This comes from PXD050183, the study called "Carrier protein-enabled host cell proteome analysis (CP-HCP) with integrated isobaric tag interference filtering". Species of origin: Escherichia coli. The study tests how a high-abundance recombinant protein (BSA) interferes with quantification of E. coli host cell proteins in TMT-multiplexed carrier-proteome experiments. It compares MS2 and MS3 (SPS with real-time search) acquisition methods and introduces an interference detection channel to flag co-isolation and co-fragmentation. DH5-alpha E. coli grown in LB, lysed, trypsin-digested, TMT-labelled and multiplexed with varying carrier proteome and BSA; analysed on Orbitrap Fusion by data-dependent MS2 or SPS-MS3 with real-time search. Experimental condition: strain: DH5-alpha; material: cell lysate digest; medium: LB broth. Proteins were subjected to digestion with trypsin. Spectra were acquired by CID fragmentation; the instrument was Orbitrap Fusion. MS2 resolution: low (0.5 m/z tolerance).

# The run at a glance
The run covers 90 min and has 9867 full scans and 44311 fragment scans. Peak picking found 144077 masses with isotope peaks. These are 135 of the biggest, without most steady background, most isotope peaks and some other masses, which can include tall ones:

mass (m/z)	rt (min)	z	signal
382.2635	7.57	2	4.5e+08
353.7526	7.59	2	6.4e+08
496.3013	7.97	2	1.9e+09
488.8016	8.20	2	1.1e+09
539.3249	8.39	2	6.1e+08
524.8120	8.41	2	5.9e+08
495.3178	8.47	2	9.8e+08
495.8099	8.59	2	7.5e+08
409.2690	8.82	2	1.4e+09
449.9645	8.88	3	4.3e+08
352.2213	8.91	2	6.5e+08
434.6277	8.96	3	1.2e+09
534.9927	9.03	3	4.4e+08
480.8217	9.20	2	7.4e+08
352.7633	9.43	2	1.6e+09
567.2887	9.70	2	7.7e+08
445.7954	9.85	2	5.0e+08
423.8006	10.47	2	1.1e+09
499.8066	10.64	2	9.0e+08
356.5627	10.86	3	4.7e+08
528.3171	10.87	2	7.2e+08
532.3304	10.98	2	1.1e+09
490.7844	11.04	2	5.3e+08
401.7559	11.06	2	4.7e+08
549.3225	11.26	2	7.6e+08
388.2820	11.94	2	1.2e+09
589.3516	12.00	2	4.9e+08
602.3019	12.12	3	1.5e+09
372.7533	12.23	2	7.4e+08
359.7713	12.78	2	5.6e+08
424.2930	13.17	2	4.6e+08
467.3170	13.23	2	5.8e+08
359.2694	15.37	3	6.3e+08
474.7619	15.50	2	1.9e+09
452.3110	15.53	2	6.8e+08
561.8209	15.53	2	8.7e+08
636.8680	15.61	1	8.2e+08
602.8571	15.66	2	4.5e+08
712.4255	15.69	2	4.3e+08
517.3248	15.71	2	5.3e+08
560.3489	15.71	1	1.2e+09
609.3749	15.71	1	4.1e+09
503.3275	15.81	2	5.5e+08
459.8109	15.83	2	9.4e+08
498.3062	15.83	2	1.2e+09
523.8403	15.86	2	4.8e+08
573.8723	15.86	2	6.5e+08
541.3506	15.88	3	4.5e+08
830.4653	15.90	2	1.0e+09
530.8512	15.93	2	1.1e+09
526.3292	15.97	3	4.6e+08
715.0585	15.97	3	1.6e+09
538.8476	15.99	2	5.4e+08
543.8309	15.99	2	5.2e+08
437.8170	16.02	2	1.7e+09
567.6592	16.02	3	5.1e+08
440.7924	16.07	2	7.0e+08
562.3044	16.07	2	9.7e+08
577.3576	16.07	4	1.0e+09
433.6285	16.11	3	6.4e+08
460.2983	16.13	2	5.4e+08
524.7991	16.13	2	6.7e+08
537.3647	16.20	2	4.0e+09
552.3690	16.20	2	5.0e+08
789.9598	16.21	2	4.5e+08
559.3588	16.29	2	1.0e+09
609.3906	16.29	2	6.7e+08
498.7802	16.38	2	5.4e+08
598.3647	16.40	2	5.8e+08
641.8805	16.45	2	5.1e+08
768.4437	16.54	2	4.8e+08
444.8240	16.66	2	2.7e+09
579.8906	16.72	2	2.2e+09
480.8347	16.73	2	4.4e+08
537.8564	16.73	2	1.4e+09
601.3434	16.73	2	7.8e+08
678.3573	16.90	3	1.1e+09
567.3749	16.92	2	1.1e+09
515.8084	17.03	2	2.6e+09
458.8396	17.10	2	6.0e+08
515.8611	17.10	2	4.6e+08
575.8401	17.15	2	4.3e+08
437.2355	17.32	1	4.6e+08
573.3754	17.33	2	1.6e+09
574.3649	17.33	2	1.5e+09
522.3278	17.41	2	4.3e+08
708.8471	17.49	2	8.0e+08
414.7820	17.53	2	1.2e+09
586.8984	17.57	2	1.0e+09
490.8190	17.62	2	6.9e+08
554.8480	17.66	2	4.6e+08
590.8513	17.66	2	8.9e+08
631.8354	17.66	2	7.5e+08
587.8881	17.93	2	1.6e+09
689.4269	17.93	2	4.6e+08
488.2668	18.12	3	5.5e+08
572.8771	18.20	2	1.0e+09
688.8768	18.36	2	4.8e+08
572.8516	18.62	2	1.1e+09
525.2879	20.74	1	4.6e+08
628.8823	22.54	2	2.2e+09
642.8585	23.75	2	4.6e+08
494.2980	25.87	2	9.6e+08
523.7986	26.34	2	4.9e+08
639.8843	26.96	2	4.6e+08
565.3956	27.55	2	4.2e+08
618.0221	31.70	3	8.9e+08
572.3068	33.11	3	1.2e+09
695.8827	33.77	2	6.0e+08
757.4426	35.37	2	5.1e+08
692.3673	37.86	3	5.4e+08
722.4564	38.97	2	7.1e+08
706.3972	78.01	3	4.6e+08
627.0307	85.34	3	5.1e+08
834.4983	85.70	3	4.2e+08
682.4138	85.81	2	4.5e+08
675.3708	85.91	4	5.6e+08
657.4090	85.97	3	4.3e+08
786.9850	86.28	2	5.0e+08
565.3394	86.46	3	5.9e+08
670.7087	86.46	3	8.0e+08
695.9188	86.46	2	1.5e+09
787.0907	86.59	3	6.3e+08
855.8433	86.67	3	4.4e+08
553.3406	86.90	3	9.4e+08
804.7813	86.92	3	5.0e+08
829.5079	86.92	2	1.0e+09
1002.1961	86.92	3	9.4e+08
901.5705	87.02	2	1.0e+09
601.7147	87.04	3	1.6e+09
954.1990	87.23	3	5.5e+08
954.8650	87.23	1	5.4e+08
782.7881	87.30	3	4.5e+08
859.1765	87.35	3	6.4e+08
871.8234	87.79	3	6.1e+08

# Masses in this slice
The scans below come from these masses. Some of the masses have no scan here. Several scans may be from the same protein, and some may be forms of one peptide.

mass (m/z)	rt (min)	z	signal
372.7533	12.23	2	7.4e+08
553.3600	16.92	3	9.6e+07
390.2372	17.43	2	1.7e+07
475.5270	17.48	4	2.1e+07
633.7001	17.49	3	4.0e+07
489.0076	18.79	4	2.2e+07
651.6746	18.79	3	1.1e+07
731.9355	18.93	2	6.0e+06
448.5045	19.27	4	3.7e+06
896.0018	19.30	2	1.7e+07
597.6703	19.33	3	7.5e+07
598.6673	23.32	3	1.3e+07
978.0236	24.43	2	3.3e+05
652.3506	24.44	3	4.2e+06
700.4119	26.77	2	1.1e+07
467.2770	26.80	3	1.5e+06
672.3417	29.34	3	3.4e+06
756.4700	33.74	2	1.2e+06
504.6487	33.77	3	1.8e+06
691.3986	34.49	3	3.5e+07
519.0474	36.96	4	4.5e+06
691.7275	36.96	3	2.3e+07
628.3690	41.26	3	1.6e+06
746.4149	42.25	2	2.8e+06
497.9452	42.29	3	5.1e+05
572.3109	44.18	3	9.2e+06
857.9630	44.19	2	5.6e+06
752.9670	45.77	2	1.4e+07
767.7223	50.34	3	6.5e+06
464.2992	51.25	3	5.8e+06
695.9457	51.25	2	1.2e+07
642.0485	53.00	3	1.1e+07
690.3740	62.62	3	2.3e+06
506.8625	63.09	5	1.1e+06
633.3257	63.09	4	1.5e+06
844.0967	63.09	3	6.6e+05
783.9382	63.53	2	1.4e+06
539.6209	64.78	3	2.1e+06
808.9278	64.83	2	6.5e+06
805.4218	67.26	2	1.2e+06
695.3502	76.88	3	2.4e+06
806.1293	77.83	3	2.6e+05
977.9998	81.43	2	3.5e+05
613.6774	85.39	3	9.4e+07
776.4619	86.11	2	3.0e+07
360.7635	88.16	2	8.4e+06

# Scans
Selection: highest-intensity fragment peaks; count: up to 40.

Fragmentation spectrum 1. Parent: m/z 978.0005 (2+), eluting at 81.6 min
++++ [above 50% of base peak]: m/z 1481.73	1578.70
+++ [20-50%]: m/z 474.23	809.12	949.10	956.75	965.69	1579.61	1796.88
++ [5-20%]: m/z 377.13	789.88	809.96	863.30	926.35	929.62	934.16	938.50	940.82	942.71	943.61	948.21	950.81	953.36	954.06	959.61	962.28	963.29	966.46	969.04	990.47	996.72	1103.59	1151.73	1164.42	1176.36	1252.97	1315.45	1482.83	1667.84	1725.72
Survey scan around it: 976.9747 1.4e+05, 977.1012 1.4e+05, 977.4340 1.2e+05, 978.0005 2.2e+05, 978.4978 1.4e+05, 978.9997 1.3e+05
What each peak is: {"990.47": "y_8", "1103.59": "y_9 +L", "1481.73": "y_13", "1578.70": "y_14 +P", "789.88": "y_14++", "377.13": "b_1 +(+229.16)-F", "965.69": "b_7", "1151.73": "b_8 +W", "1667.84": "b_13", "474.23": "y_4 or b_2", "969.04": "p-H2O++", "1482.83": "y_13 iso1", "1579.61": "y_14 iso1"}
Call: (+229.16)-FPAGSYLWSQDGEIR (99%)

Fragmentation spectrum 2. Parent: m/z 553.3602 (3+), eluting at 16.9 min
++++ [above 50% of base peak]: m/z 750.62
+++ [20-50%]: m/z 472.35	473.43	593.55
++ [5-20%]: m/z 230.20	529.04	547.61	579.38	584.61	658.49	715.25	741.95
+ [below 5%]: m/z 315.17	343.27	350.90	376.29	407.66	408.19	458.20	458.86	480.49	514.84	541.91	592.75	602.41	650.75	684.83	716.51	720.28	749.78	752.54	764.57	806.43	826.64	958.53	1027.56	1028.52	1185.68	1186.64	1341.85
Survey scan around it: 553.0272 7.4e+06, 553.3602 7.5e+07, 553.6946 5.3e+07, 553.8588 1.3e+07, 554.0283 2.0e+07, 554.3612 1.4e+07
What each peak is: {"376.29": "y_1 +K(+229.16)", "473.43": "y_2 +P", "602.41": "y_3 +E", "958.53": "y_6 +NEL", "658.49": "y_7++ +K(+229.16)", "343.27": "b_1 +(+229.16)-I", "472.35": "b_4++ +K(+229.16)NE", "529.04": "b_5++ +L", "1185.68": "b_6 +E", "593.55": "b_6++", "584.61": "b_6-H2O++", "315.17": "a_1", "547.61": "p-H2O+++", "1186.64": "b_6 iso1"}
Call: (+229.16)-IK(+229.16)NELEPK(+229.16) (99%)

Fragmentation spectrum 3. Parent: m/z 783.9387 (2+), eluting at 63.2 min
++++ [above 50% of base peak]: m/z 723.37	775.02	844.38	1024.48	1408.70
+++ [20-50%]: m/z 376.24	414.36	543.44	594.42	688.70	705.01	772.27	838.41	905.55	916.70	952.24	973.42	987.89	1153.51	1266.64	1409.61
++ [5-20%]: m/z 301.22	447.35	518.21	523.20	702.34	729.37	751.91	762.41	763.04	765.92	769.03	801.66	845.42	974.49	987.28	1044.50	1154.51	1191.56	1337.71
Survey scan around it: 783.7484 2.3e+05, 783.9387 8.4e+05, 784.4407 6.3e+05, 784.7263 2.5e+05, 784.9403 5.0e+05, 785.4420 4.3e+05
What each peak is: {"376.24": "y_1 +K(+229.16)", "523.20": "y_2 +F", "594.42": "y_3 +A", "723.37": "y_4 +E", "838.41": "y_5 +D", "1024.48": "y_6 +W", "1153.51": "y_7 +E", "1266.64": "y_8 +I", "301.22": "b_1 +(+229.16)-A", "414.36": "b_2 +I", "543.44": "b_3 +E", "729.37": "b_4 +W", "844.38": "b_5 +D", "973.42": "b_6 +E", "1044.50": "b_7 +A", "1191.56": "b_8 +F", "775.02": "p-H2O++", "845.42": "b_5 iso1", "974.49": "b_6 iso1", "1154.51": "y_7 iso1"}
Call: (+229.16)-AIEWDEAFK(+229.16) (99%)

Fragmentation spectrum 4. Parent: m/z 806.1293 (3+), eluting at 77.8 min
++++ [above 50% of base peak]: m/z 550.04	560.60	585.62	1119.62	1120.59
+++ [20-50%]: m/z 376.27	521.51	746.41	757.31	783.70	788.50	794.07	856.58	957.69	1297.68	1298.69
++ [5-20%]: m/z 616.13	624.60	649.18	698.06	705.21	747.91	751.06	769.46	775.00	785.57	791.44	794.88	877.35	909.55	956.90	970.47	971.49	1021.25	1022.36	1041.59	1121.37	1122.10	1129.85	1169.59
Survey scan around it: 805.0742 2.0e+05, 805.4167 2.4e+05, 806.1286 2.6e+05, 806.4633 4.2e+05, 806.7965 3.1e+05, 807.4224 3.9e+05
What each peak is: {"376.27": "y_1 +K(+229.16)", "746.41": "y_4 +NQQ", "909.55": "y_5 +Y", "1119.62": "y_7 +PL", "560.60": "y_7++", "757.31": "b_5", "856.58": "b_6 +V", "970.47": "b_7 +N", "1041.59": "b_8 +A", "521.51": "b_8++", "550.04": "b_9++ +G", "1169.59": "b_10 +A", "585.62": "b_10++", "1297.68": "b_11 +Q", "649.18": "b_11++", "698.06": "b_12++ +P", "956.90": "b_16++", "1021.25": "b_17++ +Q", "624.60": "y_8++ or b_4-H2O", "1120.59": "y_7 iso1", "1298.69": "b_11 iso1"}
Call: (+229.16)-LSIVDVNAGAQPLYNQQK(+229.16) (99%)

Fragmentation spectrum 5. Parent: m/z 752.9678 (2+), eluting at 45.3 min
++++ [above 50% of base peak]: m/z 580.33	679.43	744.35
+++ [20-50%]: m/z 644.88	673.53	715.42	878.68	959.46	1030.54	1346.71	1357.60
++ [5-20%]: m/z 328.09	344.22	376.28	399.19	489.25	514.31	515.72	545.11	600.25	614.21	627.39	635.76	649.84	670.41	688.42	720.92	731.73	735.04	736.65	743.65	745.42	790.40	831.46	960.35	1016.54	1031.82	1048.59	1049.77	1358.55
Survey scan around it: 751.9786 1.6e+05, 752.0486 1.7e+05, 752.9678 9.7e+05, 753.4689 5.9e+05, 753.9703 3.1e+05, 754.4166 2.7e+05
What each peak is: {"376.28": "y_1 +K(+229.16)", "489.25": "y_2 +I", "715.42": "y_4 +PE", "878.68": "y_5 +Y", "1048.59": "y_7 +GI", "344.22": "b_1 +(+229.16)-N", "514.31": "b_3 +IG", "627.39": "b_4 +I", "790.40": "b_5 +Y", "1016.54": "b_7 +PE", "1030.54": "y_7-H2O", "744.35": "p-H2O++", "1049.77": "y_7 iso1"}
Call: (+229.16)-NIGIYPEIK(+229.16) (99%)

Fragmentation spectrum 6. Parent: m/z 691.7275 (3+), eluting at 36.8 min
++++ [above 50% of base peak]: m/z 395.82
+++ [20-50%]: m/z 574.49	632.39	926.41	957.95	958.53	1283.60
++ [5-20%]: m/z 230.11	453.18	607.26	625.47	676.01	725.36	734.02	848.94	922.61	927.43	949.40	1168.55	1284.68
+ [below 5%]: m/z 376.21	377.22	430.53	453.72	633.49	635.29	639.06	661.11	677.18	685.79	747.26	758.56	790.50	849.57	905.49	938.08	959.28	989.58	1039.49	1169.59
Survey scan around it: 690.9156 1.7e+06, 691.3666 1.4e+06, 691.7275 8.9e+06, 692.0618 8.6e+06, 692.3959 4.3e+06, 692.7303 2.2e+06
What each peak is: {"376.21": "y_1 +K(+229.16)", "790.50": "y_3 +GK(+229.16)", "395.82": "y_3++", "905.49": "y_4 +N(+0.98)", "453.18": "y_4++", "574.49": "y_6++ +IE", "734.02": "y_9++ +GFD", "848.94": "y_11++ +TE", "607.26": "b_3 +(+229.16)-FTE", "926.41": "b_6 +GFD", "1039.49": "b_7 +I", "1168.55": "b_8 +E", "1283.60": "b_9 +N(+0.98)", "685.79": "p-H2O+++", "927.43": "b_6 iso1", "1169.59": "b_8 iso1", "1284.68": "b_9 iso1"}
Call: (+229.16)-FTEGFDIEN(+0.98)GK(+229.16)K(+229.16) (99%)

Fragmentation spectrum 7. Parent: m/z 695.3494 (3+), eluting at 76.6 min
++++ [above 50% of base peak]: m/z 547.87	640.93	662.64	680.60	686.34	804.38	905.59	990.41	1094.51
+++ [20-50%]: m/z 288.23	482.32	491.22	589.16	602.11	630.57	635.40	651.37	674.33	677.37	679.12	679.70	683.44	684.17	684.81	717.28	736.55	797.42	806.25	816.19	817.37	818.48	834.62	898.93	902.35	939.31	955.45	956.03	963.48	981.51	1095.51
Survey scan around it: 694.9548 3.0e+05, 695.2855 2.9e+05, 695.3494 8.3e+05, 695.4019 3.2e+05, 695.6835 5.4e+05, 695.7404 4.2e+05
What each peak is: {"288.23": "y_2 +IR", "589.16": "y_5 +DGE", "717.28": "y_6 +Q", "804.38": "y_7 +S", "990.41": "y_8 +W", "677.37": "y_11++ +SYL", "674.33": "b_4", "981.51": "b_7 +GSY", "491.22": "b_7++", "1094.51": "b_8 +L", "547.87": "b_8++", "640.93": "b_9++ +W", "684.17": "b_10++ +S", "806.25": "b_12++ +QD", "834.62": "b_13++ +G", "898.93": "b_14++ +E", "955.45": "b_15++ +I", "963.48": "b_7-H2O", "1095.51": "b_8 iso1"}
Call: (+229.16)-EFPAGSYLWSQDGEIR (99%)

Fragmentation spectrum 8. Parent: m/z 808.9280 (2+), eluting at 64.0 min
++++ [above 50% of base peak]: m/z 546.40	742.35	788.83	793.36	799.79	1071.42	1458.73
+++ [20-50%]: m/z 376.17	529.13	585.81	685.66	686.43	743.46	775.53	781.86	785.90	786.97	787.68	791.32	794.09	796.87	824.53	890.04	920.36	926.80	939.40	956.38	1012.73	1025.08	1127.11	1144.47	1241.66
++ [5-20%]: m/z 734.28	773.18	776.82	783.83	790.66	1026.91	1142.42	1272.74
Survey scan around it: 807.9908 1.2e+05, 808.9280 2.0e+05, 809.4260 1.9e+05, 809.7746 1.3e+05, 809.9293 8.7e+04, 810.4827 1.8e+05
What each peak is: {"376.17": "y_1 +K(+229.16)", "546.40": "y_3 +AV", "824.53": "y_5 +YD", "939.40": "y_6 +D", "1272.74": "y_8 +WF", "793.36": "b_4", "956.38": "b_5 +Y", "1071.42": "b_6 +D", "1142.42": "b_7 +A", "1241.66": "b_8 +V", "799.79": "p-H2O++"}
Call: (+229.16)-DWFDYDAVK(+229.16) (99%)

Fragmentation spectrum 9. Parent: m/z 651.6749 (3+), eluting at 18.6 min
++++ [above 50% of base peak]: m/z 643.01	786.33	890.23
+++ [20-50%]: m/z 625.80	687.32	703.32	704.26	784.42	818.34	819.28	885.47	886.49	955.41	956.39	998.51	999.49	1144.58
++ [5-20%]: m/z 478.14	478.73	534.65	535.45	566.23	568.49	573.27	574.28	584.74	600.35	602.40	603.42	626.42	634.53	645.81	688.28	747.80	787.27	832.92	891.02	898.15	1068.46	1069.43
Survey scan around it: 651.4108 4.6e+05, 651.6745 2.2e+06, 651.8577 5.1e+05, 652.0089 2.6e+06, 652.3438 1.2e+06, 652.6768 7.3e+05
What each peak is: {"566.23": "y_4", "703.32": "y_5 +H", "818.34": "y_6 +D", "955.41": "y_7 +H", "478.14": "y_7++", "1068.46": "y_8 +L", "534.65": "y_8++", "584.74": "y_9++ +V", "574.28": "b_3 +(+229.16)-DDN", "687.32": "b_4 +L", "786.33": "b_5 +V", "885.47": "b_6 +V", "998.51": "b_7 +L", "568.49": "b_8++ +H", "625.80": "b_9++ +D", "832.92": "b_12++ +HYL", "890.23": "b_13++ +D", "645.81": "p-H2O+++", "688.28": "b_4 iso1", "704.26": "y_5 iso1", "787.27": "b_5 iso1", "819.28": "y_6 iso1", "886.49": "b_6 iso1", "956.39": "y_7 iso1"}
Call: (+229.16)-DDNLVVLHDHYLDR (99%)

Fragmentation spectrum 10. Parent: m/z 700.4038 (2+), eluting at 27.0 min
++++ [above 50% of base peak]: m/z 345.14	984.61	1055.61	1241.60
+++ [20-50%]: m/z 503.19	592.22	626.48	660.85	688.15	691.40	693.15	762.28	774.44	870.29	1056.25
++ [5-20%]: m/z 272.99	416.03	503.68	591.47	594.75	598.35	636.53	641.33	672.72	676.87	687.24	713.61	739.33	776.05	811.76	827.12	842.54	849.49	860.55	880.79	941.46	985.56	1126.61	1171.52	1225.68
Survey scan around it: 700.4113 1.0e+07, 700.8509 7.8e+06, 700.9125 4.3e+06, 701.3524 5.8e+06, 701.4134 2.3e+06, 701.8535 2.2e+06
What each peak is: {"774.44": "y_8", "984.61": "y_10 +PI", "1055.61": "y_11 +A", "345.14": "b_1 +(+229.16)-D", "416.03": "b_2 +A", "626.48": "b_4 +PI", "739.33": "b_5 +I", "941.46": "b_7 +MA", "1126.61": "b_10 +GAG", "1225.68": "b_11 +V", "598.35": "a_4", "691.40": "p-H2O++", "985.56": "y_10 iso1"}
Call: (+229.16)-DAPIIMAGAGVR (99%)

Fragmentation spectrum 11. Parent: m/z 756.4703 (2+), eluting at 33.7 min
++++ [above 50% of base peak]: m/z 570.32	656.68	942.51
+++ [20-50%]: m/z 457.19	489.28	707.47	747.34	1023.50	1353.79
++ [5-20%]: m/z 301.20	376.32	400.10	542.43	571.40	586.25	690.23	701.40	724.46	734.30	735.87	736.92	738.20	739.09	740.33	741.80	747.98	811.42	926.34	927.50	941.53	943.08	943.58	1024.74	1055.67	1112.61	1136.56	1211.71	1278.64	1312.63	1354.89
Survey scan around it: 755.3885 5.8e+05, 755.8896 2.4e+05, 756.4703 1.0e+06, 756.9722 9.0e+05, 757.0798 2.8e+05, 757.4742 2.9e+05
What each peak is: {"376.32": "y_1 +K(+229.16)", "489.28": "y_2 +L", "701.40": "y_4 +PD", "942.51": "y_7 +PGS", "1055.67": "y_8 +L", "1112.61": "y_9 +G", "1211.71": "y_10 +V", "301.20": "b_1 +(+229.16)-A", "400.10": "b_2 +V", "457.19": "b_3 +G", "570.32": "b_4 +L", "724.46": "b_6 +PG", "811.42": "b_7 +S", "1023.50": "b_9 +PD", "1136.56": "b_10 +L", "586.25": "y_3-H2O", "542.43": "a_4", "747.34": "p-H2O++", "571.40": "b_4 iso1"}
Call: (+229.16)-AVGLPGSPDLK(+229.16) (99%)

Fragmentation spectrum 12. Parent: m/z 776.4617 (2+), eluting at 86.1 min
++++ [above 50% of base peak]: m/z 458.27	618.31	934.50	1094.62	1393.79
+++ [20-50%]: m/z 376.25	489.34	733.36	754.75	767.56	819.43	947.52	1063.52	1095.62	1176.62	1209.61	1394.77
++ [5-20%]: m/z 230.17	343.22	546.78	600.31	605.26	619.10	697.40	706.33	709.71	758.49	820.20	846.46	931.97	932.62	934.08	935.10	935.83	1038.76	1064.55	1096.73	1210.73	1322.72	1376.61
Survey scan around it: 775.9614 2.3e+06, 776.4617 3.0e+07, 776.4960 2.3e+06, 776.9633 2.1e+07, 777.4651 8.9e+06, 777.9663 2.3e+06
What each peak is: {"376.25": "y_1 +K(+229.16)", "489.34": "y_2 +I", "618.31": "y_3 +E", "733.36": "y_4 +D", "846.46": "y_5 +L", "947.52": "y_6 +T", "1094.62": "y_7 +F", "1209.61": "y_8 +D", "343.22": "b_1 +(+229.16)-I", "458.27": "b_2 +D", "706.33": "b_4 +FT", "819.43": "b_5 +L", "934.50": "b_6 +D", "1063.52": "b_7 +E", "1176.62": "b_8 +I", "600.31": "y_3-H2O", "605.26": "b_3 or y_8++", "767.56": "p-H2O++", "1064.55": "b_7 iso1", "1095.62": "y_7 iso1", "1210.73": "y_8 iso1"}
Call: (+229.16)-IDFTLDEIK(+229.16) (99%)

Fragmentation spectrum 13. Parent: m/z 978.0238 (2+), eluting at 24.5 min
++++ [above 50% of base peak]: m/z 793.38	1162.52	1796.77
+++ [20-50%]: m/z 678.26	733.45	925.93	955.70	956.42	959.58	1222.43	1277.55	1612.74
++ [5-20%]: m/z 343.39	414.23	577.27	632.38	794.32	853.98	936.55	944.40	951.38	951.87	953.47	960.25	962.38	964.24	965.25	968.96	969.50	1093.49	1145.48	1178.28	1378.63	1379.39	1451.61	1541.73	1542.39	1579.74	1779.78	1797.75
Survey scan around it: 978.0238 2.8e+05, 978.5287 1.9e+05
What each peak is: {"632.38": "y_3 +QQK(+229.16)", "733.45": "y_4 +T", "1162.52": "y_7 +WNE", "1277.55": "y_8 +D", "1378.63": "y_9 +T", "1541.73": "y_10 +Y", "1612.74": "y_11 +A", "343.39": "b_1 +(+229.16)-I", "414.23": "b_2 +A", "577.27": "b_3 +Y", "678.26": "b_4 +T", "793.38": "b_5 +D", "1093.49": "b_7 +WN", "1222.43": "b_8 +E", "1451.61": "b_10 +TQ", "1579.74": "b_11 +Q", "1145.48": "y_7-NH3", "968.96": "p-H2O++", "794.32": "b_5 iso1"}
Call: (+229.16)-IAYTDWNETQQK(+229.16) (99%)

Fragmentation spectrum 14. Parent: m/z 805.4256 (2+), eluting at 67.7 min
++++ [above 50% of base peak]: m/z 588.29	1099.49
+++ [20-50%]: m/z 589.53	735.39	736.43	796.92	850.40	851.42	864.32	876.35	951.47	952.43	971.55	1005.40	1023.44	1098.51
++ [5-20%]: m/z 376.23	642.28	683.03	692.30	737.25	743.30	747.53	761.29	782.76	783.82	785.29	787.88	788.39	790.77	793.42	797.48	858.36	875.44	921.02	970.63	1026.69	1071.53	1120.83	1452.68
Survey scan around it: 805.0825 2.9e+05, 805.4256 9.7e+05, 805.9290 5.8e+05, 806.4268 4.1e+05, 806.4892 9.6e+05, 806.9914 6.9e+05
What each peak is: {"376.23": "y_1 +K(+229.16)", "588.29": "y_3 +PD", "735.39": "y_4 +F", "850.40": "y_5 +D", "951.47": "y_6 +T", "1098.51": "y_7 +F", "692.30": "y_10++ +NGL", "875.44": "b_9", "683.03": "y_10-H2O++", "642.28": "b_7-NH3", "743.30": "b_8-NH3", "858.36": "b_9-NH3", "1005.40": "b_10-NH3", "851.42": "y_5 iso1"}
Call: AGVNGLFTDFPDK(+229.16) (99%)

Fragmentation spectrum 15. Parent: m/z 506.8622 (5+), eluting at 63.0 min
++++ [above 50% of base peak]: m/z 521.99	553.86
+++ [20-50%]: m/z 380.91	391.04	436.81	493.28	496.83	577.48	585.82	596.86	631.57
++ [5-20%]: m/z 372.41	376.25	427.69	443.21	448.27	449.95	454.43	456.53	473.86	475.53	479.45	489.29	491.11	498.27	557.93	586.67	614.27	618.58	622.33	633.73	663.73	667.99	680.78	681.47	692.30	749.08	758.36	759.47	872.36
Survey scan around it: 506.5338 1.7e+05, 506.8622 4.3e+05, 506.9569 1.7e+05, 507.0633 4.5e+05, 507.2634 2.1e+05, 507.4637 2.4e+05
What each peak is: {"376.25": "y_1 +K(+229.16)", "758.36": "y_5", "521.99": "y_8++ +GLN", "585.82": "y_9++ +Q", "553.86": "y_13+++", "596.86": "y_14+++ +E", "614.27": "b_5", "372.41": "b_6++ +E", "557.93": "b_9++ +EIE", "631.57": "b_10++ +F", "680.78": "b_11++ +V", "622.33": "b_10-H2O++", "436.81": "b_7++ or y_6++", "493.28": "b_8++ or y_7++", "872.36": "b_7 or y_6"}
Call: VHTFEEEIEFVQGLNHSTGK(+229.16) (99%)

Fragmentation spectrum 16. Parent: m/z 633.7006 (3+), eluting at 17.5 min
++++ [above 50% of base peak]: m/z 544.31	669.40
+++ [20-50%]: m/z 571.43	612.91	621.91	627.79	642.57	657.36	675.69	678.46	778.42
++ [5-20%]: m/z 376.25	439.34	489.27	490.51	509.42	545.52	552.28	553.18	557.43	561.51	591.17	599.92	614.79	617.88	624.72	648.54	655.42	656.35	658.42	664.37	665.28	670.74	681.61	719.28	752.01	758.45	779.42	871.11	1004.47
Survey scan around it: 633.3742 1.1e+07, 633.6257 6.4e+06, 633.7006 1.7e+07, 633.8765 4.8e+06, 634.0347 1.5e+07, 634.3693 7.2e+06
What each peak is: {"376.25": "y_1 +K(+229.16)", "544.31": "y_3 +PA", "657.36": "y_4 +L", "758.45": "y_5 +T", "561.51": "y_8++ +PEH", "617.88": "y_9++ +L", "665.28": "b_5", "778.42": "b_6 +L", "1004.47": "b_8 +PE", "571.43": "b_9++ +H", "621.91": "b_10++ +T", "678.46": "b_11++ +L", "552.28": "y_8-H2O++", "612.91": "b_10-H2O++", "669.40": "b_11-H2O++", "627.79": "p-H2O+++", "658.42": "y_4 iso1", "779.42": "b_6 iso1"}
Call: (+229.16)-GASGYLPEHTLPAK(+229.16) (99%)

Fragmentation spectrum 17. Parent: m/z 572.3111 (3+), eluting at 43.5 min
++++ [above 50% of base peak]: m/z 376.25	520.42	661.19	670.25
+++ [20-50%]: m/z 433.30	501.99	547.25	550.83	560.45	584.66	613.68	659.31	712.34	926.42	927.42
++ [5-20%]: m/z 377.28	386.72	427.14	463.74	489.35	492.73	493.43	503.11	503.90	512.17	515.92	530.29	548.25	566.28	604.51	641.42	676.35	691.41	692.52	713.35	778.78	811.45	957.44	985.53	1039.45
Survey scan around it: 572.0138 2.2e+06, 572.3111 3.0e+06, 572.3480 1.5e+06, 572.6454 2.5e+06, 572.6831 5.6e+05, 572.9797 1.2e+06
Compared with scan 6, the neutral mass is about 358.25 Da lighter. Recurring here: that scan's b_6, b_7 and y_1. Moved by the same mass: scan 6's y_4 to 547.25 (y_3 here).
What each peak is: {"376.25": "y_1 +K(+229.16)", "433.30": "y_2 +G", "547.25": "y_3 +N", "676.35": "y_4 +E", "811.45": "b_5", "926.42": "b_6 +D", "463.74": "b_6++", "1039.45": "b_7 +I", "520.42": "b_7++", "584.66": "b_8++ +E", "530.29": "y_3-NH3", "659.31": "y_4-NH3", "670.25": "b_10++ or y_10++", "566.28": "p-H2O+++", "548.25": "y_3 iso1", "927.42": "b_6 iso1"}
Call: (+229.16)-FTEGFDIENGK(+229.16) (99%)

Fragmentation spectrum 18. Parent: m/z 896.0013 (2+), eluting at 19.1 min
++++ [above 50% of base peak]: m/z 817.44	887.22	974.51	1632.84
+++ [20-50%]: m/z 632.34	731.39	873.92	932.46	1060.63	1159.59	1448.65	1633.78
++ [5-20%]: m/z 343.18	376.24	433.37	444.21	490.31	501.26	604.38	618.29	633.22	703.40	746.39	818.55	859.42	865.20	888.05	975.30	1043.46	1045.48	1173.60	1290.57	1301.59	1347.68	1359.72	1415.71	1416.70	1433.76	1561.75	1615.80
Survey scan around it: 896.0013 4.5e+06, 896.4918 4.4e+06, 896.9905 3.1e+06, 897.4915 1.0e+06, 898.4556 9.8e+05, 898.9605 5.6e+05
What each peak is: {"376.24": "y_1 +K(+229.16)", "490.31": "y_2 +N", "618.29": "y_3 +Q", "746.39": "y_4 +Q", "817.44": "y_5 +A", "932.46": "y_6 +D", "1060.63": "y_7 +Q", "1159.59": "y_8 +V", "1290.57": "y_9 +M", "1347.68": "y_10 +G", "1448.65": "y_11 +T", "343.18": "b_1 +(+229.16)-L", "444.21": "b_2 +T", "501.26": "b_3 +G", "632.34": "b_4 +M", "731.39": "b_5 +V", "859.42": "b_6 +Q", "974.51": "b_7 +D", "1045.48": "b_8 +A", "1173.60": "b_9 +Q", "1301.59": "b_10 +Q", "1415.71": "b_11 +N", "1043.46": "y_7-NH3", "604.38": "a_4", "703.40": "a_5", "887.22": "p-H2O++", "633.22": "b_4 iso1", "818.55": "y_5 iso1", "1416.70": "b_11 iso1"}
Call: (+229.16)-LTGMVQDAQQNK(+229.16) (99%)

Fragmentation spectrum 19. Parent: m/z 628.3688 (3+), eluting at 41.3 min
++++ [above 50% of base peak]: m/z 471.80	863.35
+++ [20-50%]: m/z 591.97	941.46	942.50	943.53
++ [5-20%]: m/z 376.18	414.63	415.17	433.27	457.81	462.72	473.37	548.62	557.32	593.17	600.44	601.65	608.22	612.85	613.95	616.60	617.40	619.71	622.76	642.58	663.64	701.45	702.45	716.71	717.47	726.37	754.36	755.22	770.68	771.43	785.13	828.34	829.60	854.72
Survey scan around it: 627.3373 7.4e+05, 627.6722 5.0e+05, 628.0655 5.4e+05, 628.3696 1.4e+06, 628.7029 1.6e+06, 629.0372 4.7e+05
Relative to scan 11, the neutral mass is about 371.16 Da heavier. The peaks in common include scan 11's y_1, y_4 and y_7. Moved by the same mass: scan 11's b_2 to 771.43 (b_5 here), b_3 to 828.34 (b_6 here), b_4 to 941.46 (b_7 here).
What each peak is: {"376.18": "y_1 +K(+229.16)", "701.45": "y_4 +PDL", "942.50": "y_7 +PGS", "557.32": "y_9++ +GL", "771.43": "b_5", "828.34": "b_6 +G", "414.63": "b_6++", "941.46": "b_7 +L", "591.97": "b_10++ +PGS", "754.36": "b_13++ +PDL", "702.45": "y_4 iso1", "943.53": "y_7 iso1"}
Call: (+229.16)-HSFAVGLPGSPDLK(+229.16) (99%)

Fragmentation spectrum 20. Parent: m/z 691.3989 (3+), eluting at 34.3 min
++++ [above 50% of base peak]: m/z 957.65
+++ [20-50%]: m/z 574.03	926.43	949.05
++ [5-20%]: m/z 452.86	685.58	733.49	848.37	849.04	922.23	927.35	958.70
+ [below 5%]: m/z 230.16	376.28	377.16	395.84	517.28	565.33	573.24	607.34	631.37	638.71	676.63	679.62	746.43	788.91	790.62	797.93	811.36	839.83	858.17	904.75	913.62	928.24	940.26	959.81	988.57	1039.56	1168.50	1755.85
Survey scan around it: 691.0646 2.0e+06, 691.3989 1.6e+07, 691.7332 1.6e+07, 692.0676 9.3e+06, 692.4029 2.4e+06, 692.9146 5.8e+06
Relative to scan 6, this peptide measures about 0.99 Da lighter. The peaks in common include scan 6's b_6, b_7, b_8, y_1, y_3, y_3++, y_4++ and y_6++.
What each peak is: {"376.28": "y_1 +K(+229.16)", "733.49": "y_2 +K(+229.16)", "790.62": "y_3 +G", "395.84": "y_3++", "904.75": "y_4 +N", "452.86": "y_4++", "574.03": "y_6++ +IE", "797.93": "y_10++", "848.37": "y_11++ +T", "377.16": "b_1 +(+229.16)-F", "607.34": "b_3 +TE", "811.36": "b_5 +GF", "926.43": "b_6 +D", "1039.56": "b_7 +I", "1168.50": "b_8 +E", "849.04": "b_11++ +NGK(+229.16)", "685.58": "p-H2O+++", "927.35": "b_6 iso1"}
Call: (+229.16)-FTEGFDIENGK(+229.16)K(+229.16) (99%)

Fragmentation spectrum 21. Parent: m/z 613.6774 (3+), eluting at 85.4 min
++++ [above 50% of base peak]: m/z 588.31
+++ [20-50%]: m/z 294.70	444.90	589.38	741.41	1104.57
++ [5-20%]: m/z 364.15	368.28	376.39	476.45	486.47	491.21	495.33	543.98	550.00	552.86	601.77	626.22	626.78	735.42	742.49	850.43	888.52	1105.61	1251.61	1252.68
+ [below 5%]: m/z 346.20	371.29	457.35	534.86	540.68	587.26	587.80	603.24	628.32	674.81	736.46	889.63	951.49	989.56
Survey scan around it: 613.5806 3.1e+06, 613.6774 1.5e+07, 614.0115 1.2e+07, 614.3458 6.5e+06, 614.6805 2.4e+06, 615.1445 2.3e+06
Compared with scan 14, the neutral mass is about 229.17 Da heavier. Recurring here: that scan's y_1, y_3, y_4, y_5 and y_6. Shifted by that mass: that scan's b_9 to 1104.57.
What each peak is: {"376.39": "y_1 +K(+229.16)", "491.21": "y_2 +D", "588.31": "y_3 +P", "294.70": "y_3++", "735.42": "y_4 +F", "368.28": "y_4++", "850.43": "y_5 +D", "951.49": "y_6 +T", "476.45": "y_6++", "550.00": "y_7++ +F", "457.35": "b_3 +(+229.16)-AGV", "628.32": "b_5 +NG", "371.29": "b_6++ +L", "888.52": "b_7 +F", "444.90": "b_7++", "989.56": "b_8 +T", "495.33": "b_8++", "1104.57": "b_9 +D", "552.86": "b_9++", "1251.61": "b_10 +F", "674.81": "b_11++ +P", "540.68": "y_7-H2O++", "486.47": "b_8-H2O++", "543.98": "b_9-H2O++", "741.41": "b_6 or y_11++", "589.38": "y_3 iso1", "736.46": "y_4 iso1", "889.63": "b_7 iso1", "1105.61": "b_9 iso1", "1252.68": "b_10 iso1"}
Call: (+229.16)-AGVNGLFTDFPDK(+229.16) (99%)

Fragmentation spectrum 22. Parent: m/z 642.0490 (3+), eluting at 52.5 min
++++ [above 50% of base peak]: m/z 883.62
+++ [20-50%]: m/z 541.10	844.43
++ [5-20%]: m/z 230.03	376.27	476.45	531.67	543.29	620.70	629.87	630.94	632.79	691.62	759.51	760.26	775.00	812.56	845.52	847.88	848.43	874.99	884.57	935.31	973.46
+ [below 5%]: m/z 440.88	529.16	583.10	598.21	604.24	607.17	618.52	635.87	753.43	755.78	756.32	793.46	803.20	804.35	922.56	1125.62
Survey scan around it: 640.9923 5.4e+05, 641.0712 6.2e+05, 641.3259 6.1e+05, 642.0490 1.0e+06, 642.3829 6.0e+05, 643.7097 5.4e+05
Compared with scan 3, the neutral mass is about 357.26 Da heavier. The peaks in common include scan 3's b_3, b_5, b_6 and y_1.
What each peak is: {"376.27": "y_1 +K(+229.16)", "440.88": "y_3++ +FK(+229.16)", "476.45": "y_4++ +A", "541.10": "y_5++ +E", "691.62": "y_7++ +WD", "812.56": "y_9++ +IE", "543.29": "b_3 +(+229.16)-AIE", "844.43": "b_5 +WD", "973.46": "b_6 +E", "775.00": "b_9++ +AFK(+229.16)", "845.52": "b_5 iso1"}
Call: (+229.16)-AIEWDEAFK(+229.16)K(+229.16) (99%)

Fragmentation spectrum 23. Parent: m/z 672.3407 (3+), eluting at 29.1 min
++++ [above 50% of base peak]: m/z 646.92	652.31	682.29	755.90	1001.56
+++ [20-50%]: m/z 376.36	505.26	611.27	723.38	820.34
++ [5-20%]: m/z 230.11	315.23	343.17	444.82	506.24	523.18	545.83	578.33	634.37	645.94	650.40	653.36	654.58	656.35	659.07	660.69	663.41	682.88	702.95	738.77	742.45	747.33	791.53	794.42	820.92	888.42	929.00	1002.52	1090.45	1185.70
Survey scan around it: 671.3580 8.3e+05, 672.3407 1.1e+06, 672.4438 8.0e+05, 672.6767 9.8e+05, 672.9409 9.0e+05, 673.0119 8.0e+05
What each peak is: {"376.36": "y_1 +K(+229.16)", "505.26": "y_2 +E", "652.31": "y_3 +F", "723.38": "y_4 +A", "794.42": "y_5 +A", "656.35": "b_4", "888.42": "b_6 +TM", "444.82": "b_6++", "1090.45": "b_8 +SD", "545.83": "b_8++", "611.27": "b_9++ +M", "646.92": "b_10++ +A", "682.29": "b_11++ +A", "755.90": "b_12++ +F", "820.34": "b_13++ +E", "634.37": "y_3-H2O", "506.24": "y_2 iso1", "653.36": "y_3 iso1"}
Call: (+229.16)-QSPNTMSDMAAFEK(+229.16) (99%)

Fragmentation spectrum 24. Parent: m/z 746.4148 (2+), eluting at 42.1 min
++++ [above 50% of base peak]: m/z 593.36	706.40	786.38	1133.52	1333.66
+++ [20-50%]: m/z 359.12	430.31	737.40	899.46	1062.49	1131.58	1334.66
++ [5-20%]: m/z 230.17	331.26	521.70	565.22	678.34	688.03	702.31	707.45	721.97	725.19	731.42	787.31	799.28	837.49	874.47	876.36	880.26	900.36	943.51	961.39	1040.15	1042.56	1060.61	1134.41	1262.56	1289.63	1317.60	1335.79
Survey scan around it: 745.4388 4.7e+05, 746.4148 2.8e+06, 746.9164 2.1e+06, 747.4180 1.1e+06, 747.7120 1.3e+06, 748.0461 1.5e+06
What each peak is: {"786.38": "y_7", "899.46": "y_8 +L", "1062.49": "y_9 +Y", "1133.52": "y_10 +A", "359.12": "b_1 +(+229.16)-E", "430.31": "b_2 +A", "593.36": "b_3 +Y", "706.40": "b_4 +L", "874.47": "b_6 +PA", "961.39": "b_7 +S", "1060.61": "b_8 +V", "1131.58": "b_9 +A", "1317.60": "b_10 +W", "943.51": "b_7-H2O", "1042.56": "b_8-H2O", "331.26": "a_1", "565.22": "a_3", "678.34": "a_4", "1289.63": "a_10", "737.40": "p-H2O++", "707.45": "b_4 iso1", "787.31": "y_7 iso1", "900.36": "y_8 iso1", "1134.41": "y_10 iso1"}
Call: (+229.16)-EAYLPASVAWR (99%)

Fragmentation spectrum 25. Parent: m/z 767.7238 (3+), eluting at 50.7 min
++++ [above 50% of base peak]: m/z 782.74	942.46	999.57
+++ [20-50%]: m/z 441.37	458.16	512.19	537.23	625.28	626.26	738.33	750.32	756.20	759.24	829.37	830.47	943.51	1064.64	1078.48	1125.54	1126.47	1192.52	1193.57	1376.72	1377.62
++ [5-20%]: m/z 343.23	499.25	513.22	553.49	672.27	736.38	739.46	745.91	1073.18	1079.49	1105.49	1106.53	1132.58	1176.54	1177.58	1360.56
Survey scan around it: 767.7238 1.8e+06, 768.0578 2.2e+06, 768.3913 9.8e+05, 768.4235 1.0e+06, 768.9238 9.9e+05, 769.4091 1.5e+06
What each peak is: {"512.19": "y_4", "625.28": "y_5 +L", "738.33": "y_6 +I", "1125.54": "y_10", "499.25": "b_3 +(+229.16)-GPD", "343.23": "b_4++ +W", "829.37": "b_6 +SG", "942.46": "b_7 +I", "1105.49": "b_8 +Y", "553.49": "b_8++", "1176.54": "b_9 +A", "782.74": "b_13++", "999.57": "b_17++", "1360.56": "b_11-H2O", "672.27": "y_18+++ or y_12-NH3++", "513.22": "y_4 iso1", "626.26": "y_5 iso1", "739.46": "y_6 iso1", "943.51": "b_7 iso1", "1126.47": "y_10 iso1", "1177.58": "b_9 iso1"}
Call: (+229.16)-GPDWSGIYASDNAILAHER (99%)

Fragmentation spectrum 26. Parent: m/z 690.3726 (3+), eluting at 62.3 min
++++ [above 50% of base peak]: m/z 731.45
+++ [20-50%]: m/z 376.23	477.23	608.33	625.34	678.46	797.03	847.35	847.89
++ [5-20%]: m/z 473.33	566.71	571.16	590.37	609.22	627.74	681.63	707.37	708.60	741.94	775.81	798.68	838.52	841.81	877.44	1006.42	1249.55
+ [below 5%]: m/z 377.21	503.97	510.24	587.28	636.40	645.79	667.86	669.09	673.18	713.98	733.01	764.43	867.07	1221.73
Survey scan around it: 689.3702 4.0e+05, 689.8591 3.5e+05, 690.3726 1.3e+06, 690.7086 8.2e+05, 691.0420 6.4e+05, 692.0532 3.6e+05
What each peak is: {"376.23": "y_1 +K(+229.16)", "477.23": "y_2 +T", "608.33": "y_3 +M", "707.37": "y_4 +V", "764.43": "b_5", "877.44": "b_6 +L", "1006.42": "b_7 +E", "1249.55": "b_9 +QD", "625.34": "b_9++", "731.45": "b_11++ +LV", "797.03": "b_12++ +M", "847.35": "b_13++ +T", "590.37": "y_3-H2O", "838.52": "b_13-H2O++", "377.21": "y_1 iso1", "609.22": "y_3 iso1"}
Call: (+229.16)-QGADYLEQDLVMTK(+229.16) (99%)

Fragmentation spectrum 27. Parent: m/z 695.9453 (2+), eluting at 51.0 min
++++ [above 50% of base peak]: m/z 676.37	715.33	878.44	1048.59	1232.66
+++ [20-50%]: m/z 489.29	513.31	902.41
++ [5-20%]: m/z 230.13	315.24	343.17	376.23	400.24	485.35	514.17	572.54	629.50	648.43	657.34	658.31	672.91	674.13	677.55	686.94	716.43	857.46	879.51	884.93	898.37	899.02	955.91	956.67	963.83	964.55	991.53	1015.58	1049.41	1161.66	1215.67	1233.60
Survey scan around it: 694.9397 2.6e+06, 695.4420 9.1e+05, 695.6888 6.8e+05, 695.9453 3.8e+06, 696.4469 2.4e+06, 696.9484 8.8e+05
Compared with scan 5, the neutral mass is about 114.05 Da lighter. The peaks in common include scan 5's y_1, y_2, y_4, y_5 and y_7. Moved by the same mass: scan 5's b_3 to 400.24 (b_2 here), b_4 to 513.31 (b_3 here), b_5 to 676.37 (b_4 here), b_7 to 902.41 (b_6 here).
What each peak is: {"376.23": "y_1 +K(+229.16)", "489.29": "y_2 +I", "715.33": "y_4 +PE", "878.44": "y_5 +Y", "991.53": "y_6 +I", "1048.59": "y_7 +G", "343.17": "b_1 +(+229.16)-I", "400.24": "b_2 +G", "513.31": "b_3 +I", "676.37": "b_4 +Y", "902.41": "b_6 +PE", "1015.58": "b_7 +I", "315.24": "a_1", "485.35": "a_3", "648.43": "a_4", "686.94": "p-H2O++", "514.17": "b_3 iso1", "677.55": "b_4 iso1", "716.43": "y_4 iso1", "879.51": "y_5 iso1", "1049.41": "y_7 iso1"}
Call: (+229.16)-IGIYPEIK(+229.16) (99%)

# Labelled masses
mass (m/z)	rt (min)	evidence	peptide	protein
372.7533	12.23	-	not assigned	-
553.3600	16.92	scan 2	(+229.16)-IK(+229.16)NELEPK(+229.16)	glpQ
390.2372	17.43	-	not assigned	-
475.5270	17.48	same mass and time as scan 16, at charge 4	(+229.16)-GASGYLPEHTLPAK(+229.16)	glpQ
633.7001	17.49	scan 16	(+229.16)-GASGYLPEHTLPAK(+229.16)	glpQ
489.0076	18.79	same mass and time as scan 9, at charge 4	(+229.16)-DDNLVVLHDHYLDR	glpQ
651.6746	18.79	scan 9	(+229.16)-DDNLVVLHDHYLDR	glpQ
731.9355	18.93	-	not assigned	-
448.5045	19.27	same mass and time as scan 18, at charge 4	(+229.16)-LTGMVQDAQQNK(+229.16)	glpQ
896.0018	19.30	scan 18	(+229.16)-LTGMVQDAQQNK(+229.16)	glpQ
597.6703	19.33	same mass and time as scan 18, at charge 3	(+229.16)-LTGMVQDAQQNK(+229.16)	glpQ
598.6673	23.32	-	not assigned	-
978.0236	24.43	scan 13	(+229.16)-IAYTDWNETQQK(+229.16)	glpQ
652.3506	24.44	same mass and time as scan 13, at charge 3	(+229.16)-IAYTDWNETQQK(+229.16)	glpQ
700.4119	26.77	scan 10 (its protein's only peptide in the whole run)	(+229.16)-DAPIIMAGAGVR	cutC (rests on one peptide)
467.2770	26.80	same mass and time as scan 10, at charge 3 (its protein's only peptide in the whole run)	(+229.16)-DAPIIMAGAGVR	cutC (rests on one peptide)
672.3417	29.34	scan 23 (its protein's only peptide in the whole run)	(+229.16)-QSPNTMSDMAAFEK(+229.16)	cyoA (rests on one peptide)
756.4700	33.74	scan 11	(+229.16)-AVGLPGSPDLK(+229.16)	asnB
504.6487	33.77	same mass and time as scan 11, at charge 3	(+229.16)-AVGLPGSPDLK(+229.16)	asnB
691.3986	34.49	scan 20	(+229.16)-FTEGFDIENGK(+229.16)K(+229.16)	glpQ
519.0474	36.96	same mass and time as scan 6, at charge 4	(+229.16)-FTEGFDIEN(+0.98)GK(+229.16)K(+229.16)	glpQ
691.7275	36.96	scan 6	(+229.16)-FTEGFDIEN(+0.98)GK(+229.16)K(+229.16)	glpQ
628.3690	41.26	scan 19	(+229.16)-HSFAVGLPGSPDLK(+229.16)	asnB
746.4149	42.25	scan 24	(+229.16)-EAYLPASVAWR	asnB
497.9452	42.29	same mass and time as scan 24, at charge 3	(+229.16)-EAYLPASVAWR	asnB
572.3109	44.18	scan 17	(+229.16)-FTEGFDIENGK(+229.16)	glpQ
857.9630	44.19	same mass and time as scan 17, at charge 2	(+229.16)-FTEGFDIENGK(+229.16)	glpQ
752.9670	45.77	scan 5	(+229.16)-NIGIYPEIK(+229.16)	glpQ
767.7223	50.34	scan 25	(+229.16)-GPDWSGIYASDNAILAHER	asnB
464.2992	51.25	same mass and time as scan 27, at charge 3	(+229.16)-IGIYPEIK(+229.16)	glpQ
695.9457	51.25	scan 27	(+229.16)-IGIYPEIK(+229.16)	glpQ
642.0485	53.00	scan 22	(+229.16)-AIEWDEAFK(+229.16)K(+229.16)	asnB
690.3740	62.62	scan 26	(+229.16)-QGADYLEQDLVMTK(+229.16)	glpQ
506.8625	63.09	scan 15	VHTFEEEIEFVQGLNHSTGK(+229.16)	glpQ
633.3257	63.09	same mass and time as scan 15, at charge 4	VHTFEEEIEFVQGLNHSTGK(+229.16)	glpQ
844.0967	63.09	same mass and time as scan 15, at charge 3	VHTFEEEIEFVQGLNHSTGK(+229.16)	glpQ
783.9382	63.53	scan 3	(+229.16)-AIEWDEAFK(+229.16)	asnB
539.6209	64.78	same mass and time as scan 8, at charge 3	(+229.16)-DWFDYDAVK(+229.16)	asnB
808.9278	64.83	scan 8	(+229.16)-DWFDYDAVK(+229.16)	asnB
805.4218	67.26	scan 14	AGVNGLFTDFPDK(+229.16)	glpQ
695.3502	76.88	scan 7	(+229.16)-EFPAGSYLWSQDGEIR	asnB
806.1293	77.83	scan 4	(+229.16)-LSIVDVNAGAQPLYNQQK(+229.16)	asnB
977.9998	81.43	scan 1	(+229.16)-FPAGSYLWSQDGEIR	asnB
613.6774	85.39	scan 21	(+229.16)-AGVNGLFTDFPDK(+229.16)	glpQ
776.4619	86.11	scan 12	(+229.16)-IDFTLDEIK(+229.16)	glpQ
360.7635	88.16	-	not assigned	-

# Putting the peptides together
- Scans 1, 3, 4, 7, 8, 11, 19, 22, 24 and 25: 10 peptides of Asparagine synthetase B [glutamine-hydrolyzing] (asnB, P22106). These scans cover residues 32-68, 174-189, 195-203, 269-282, 438-448 and 528-537 of its 554 residues.
- Scans 2, 5, 6, 9, 12, 13, 14, 15, 16, 17, 18, 20, 21, 26 and 27: 13 peptides of Glycerophosphodiester phosphodiesterase, periplasmic (glpQ, P09394). These scans cover residues 38-51, 57-84, 105-113, 117-128, 145-173, 218-225, 236-247, 296-307 and 338-350 of its 358 residues.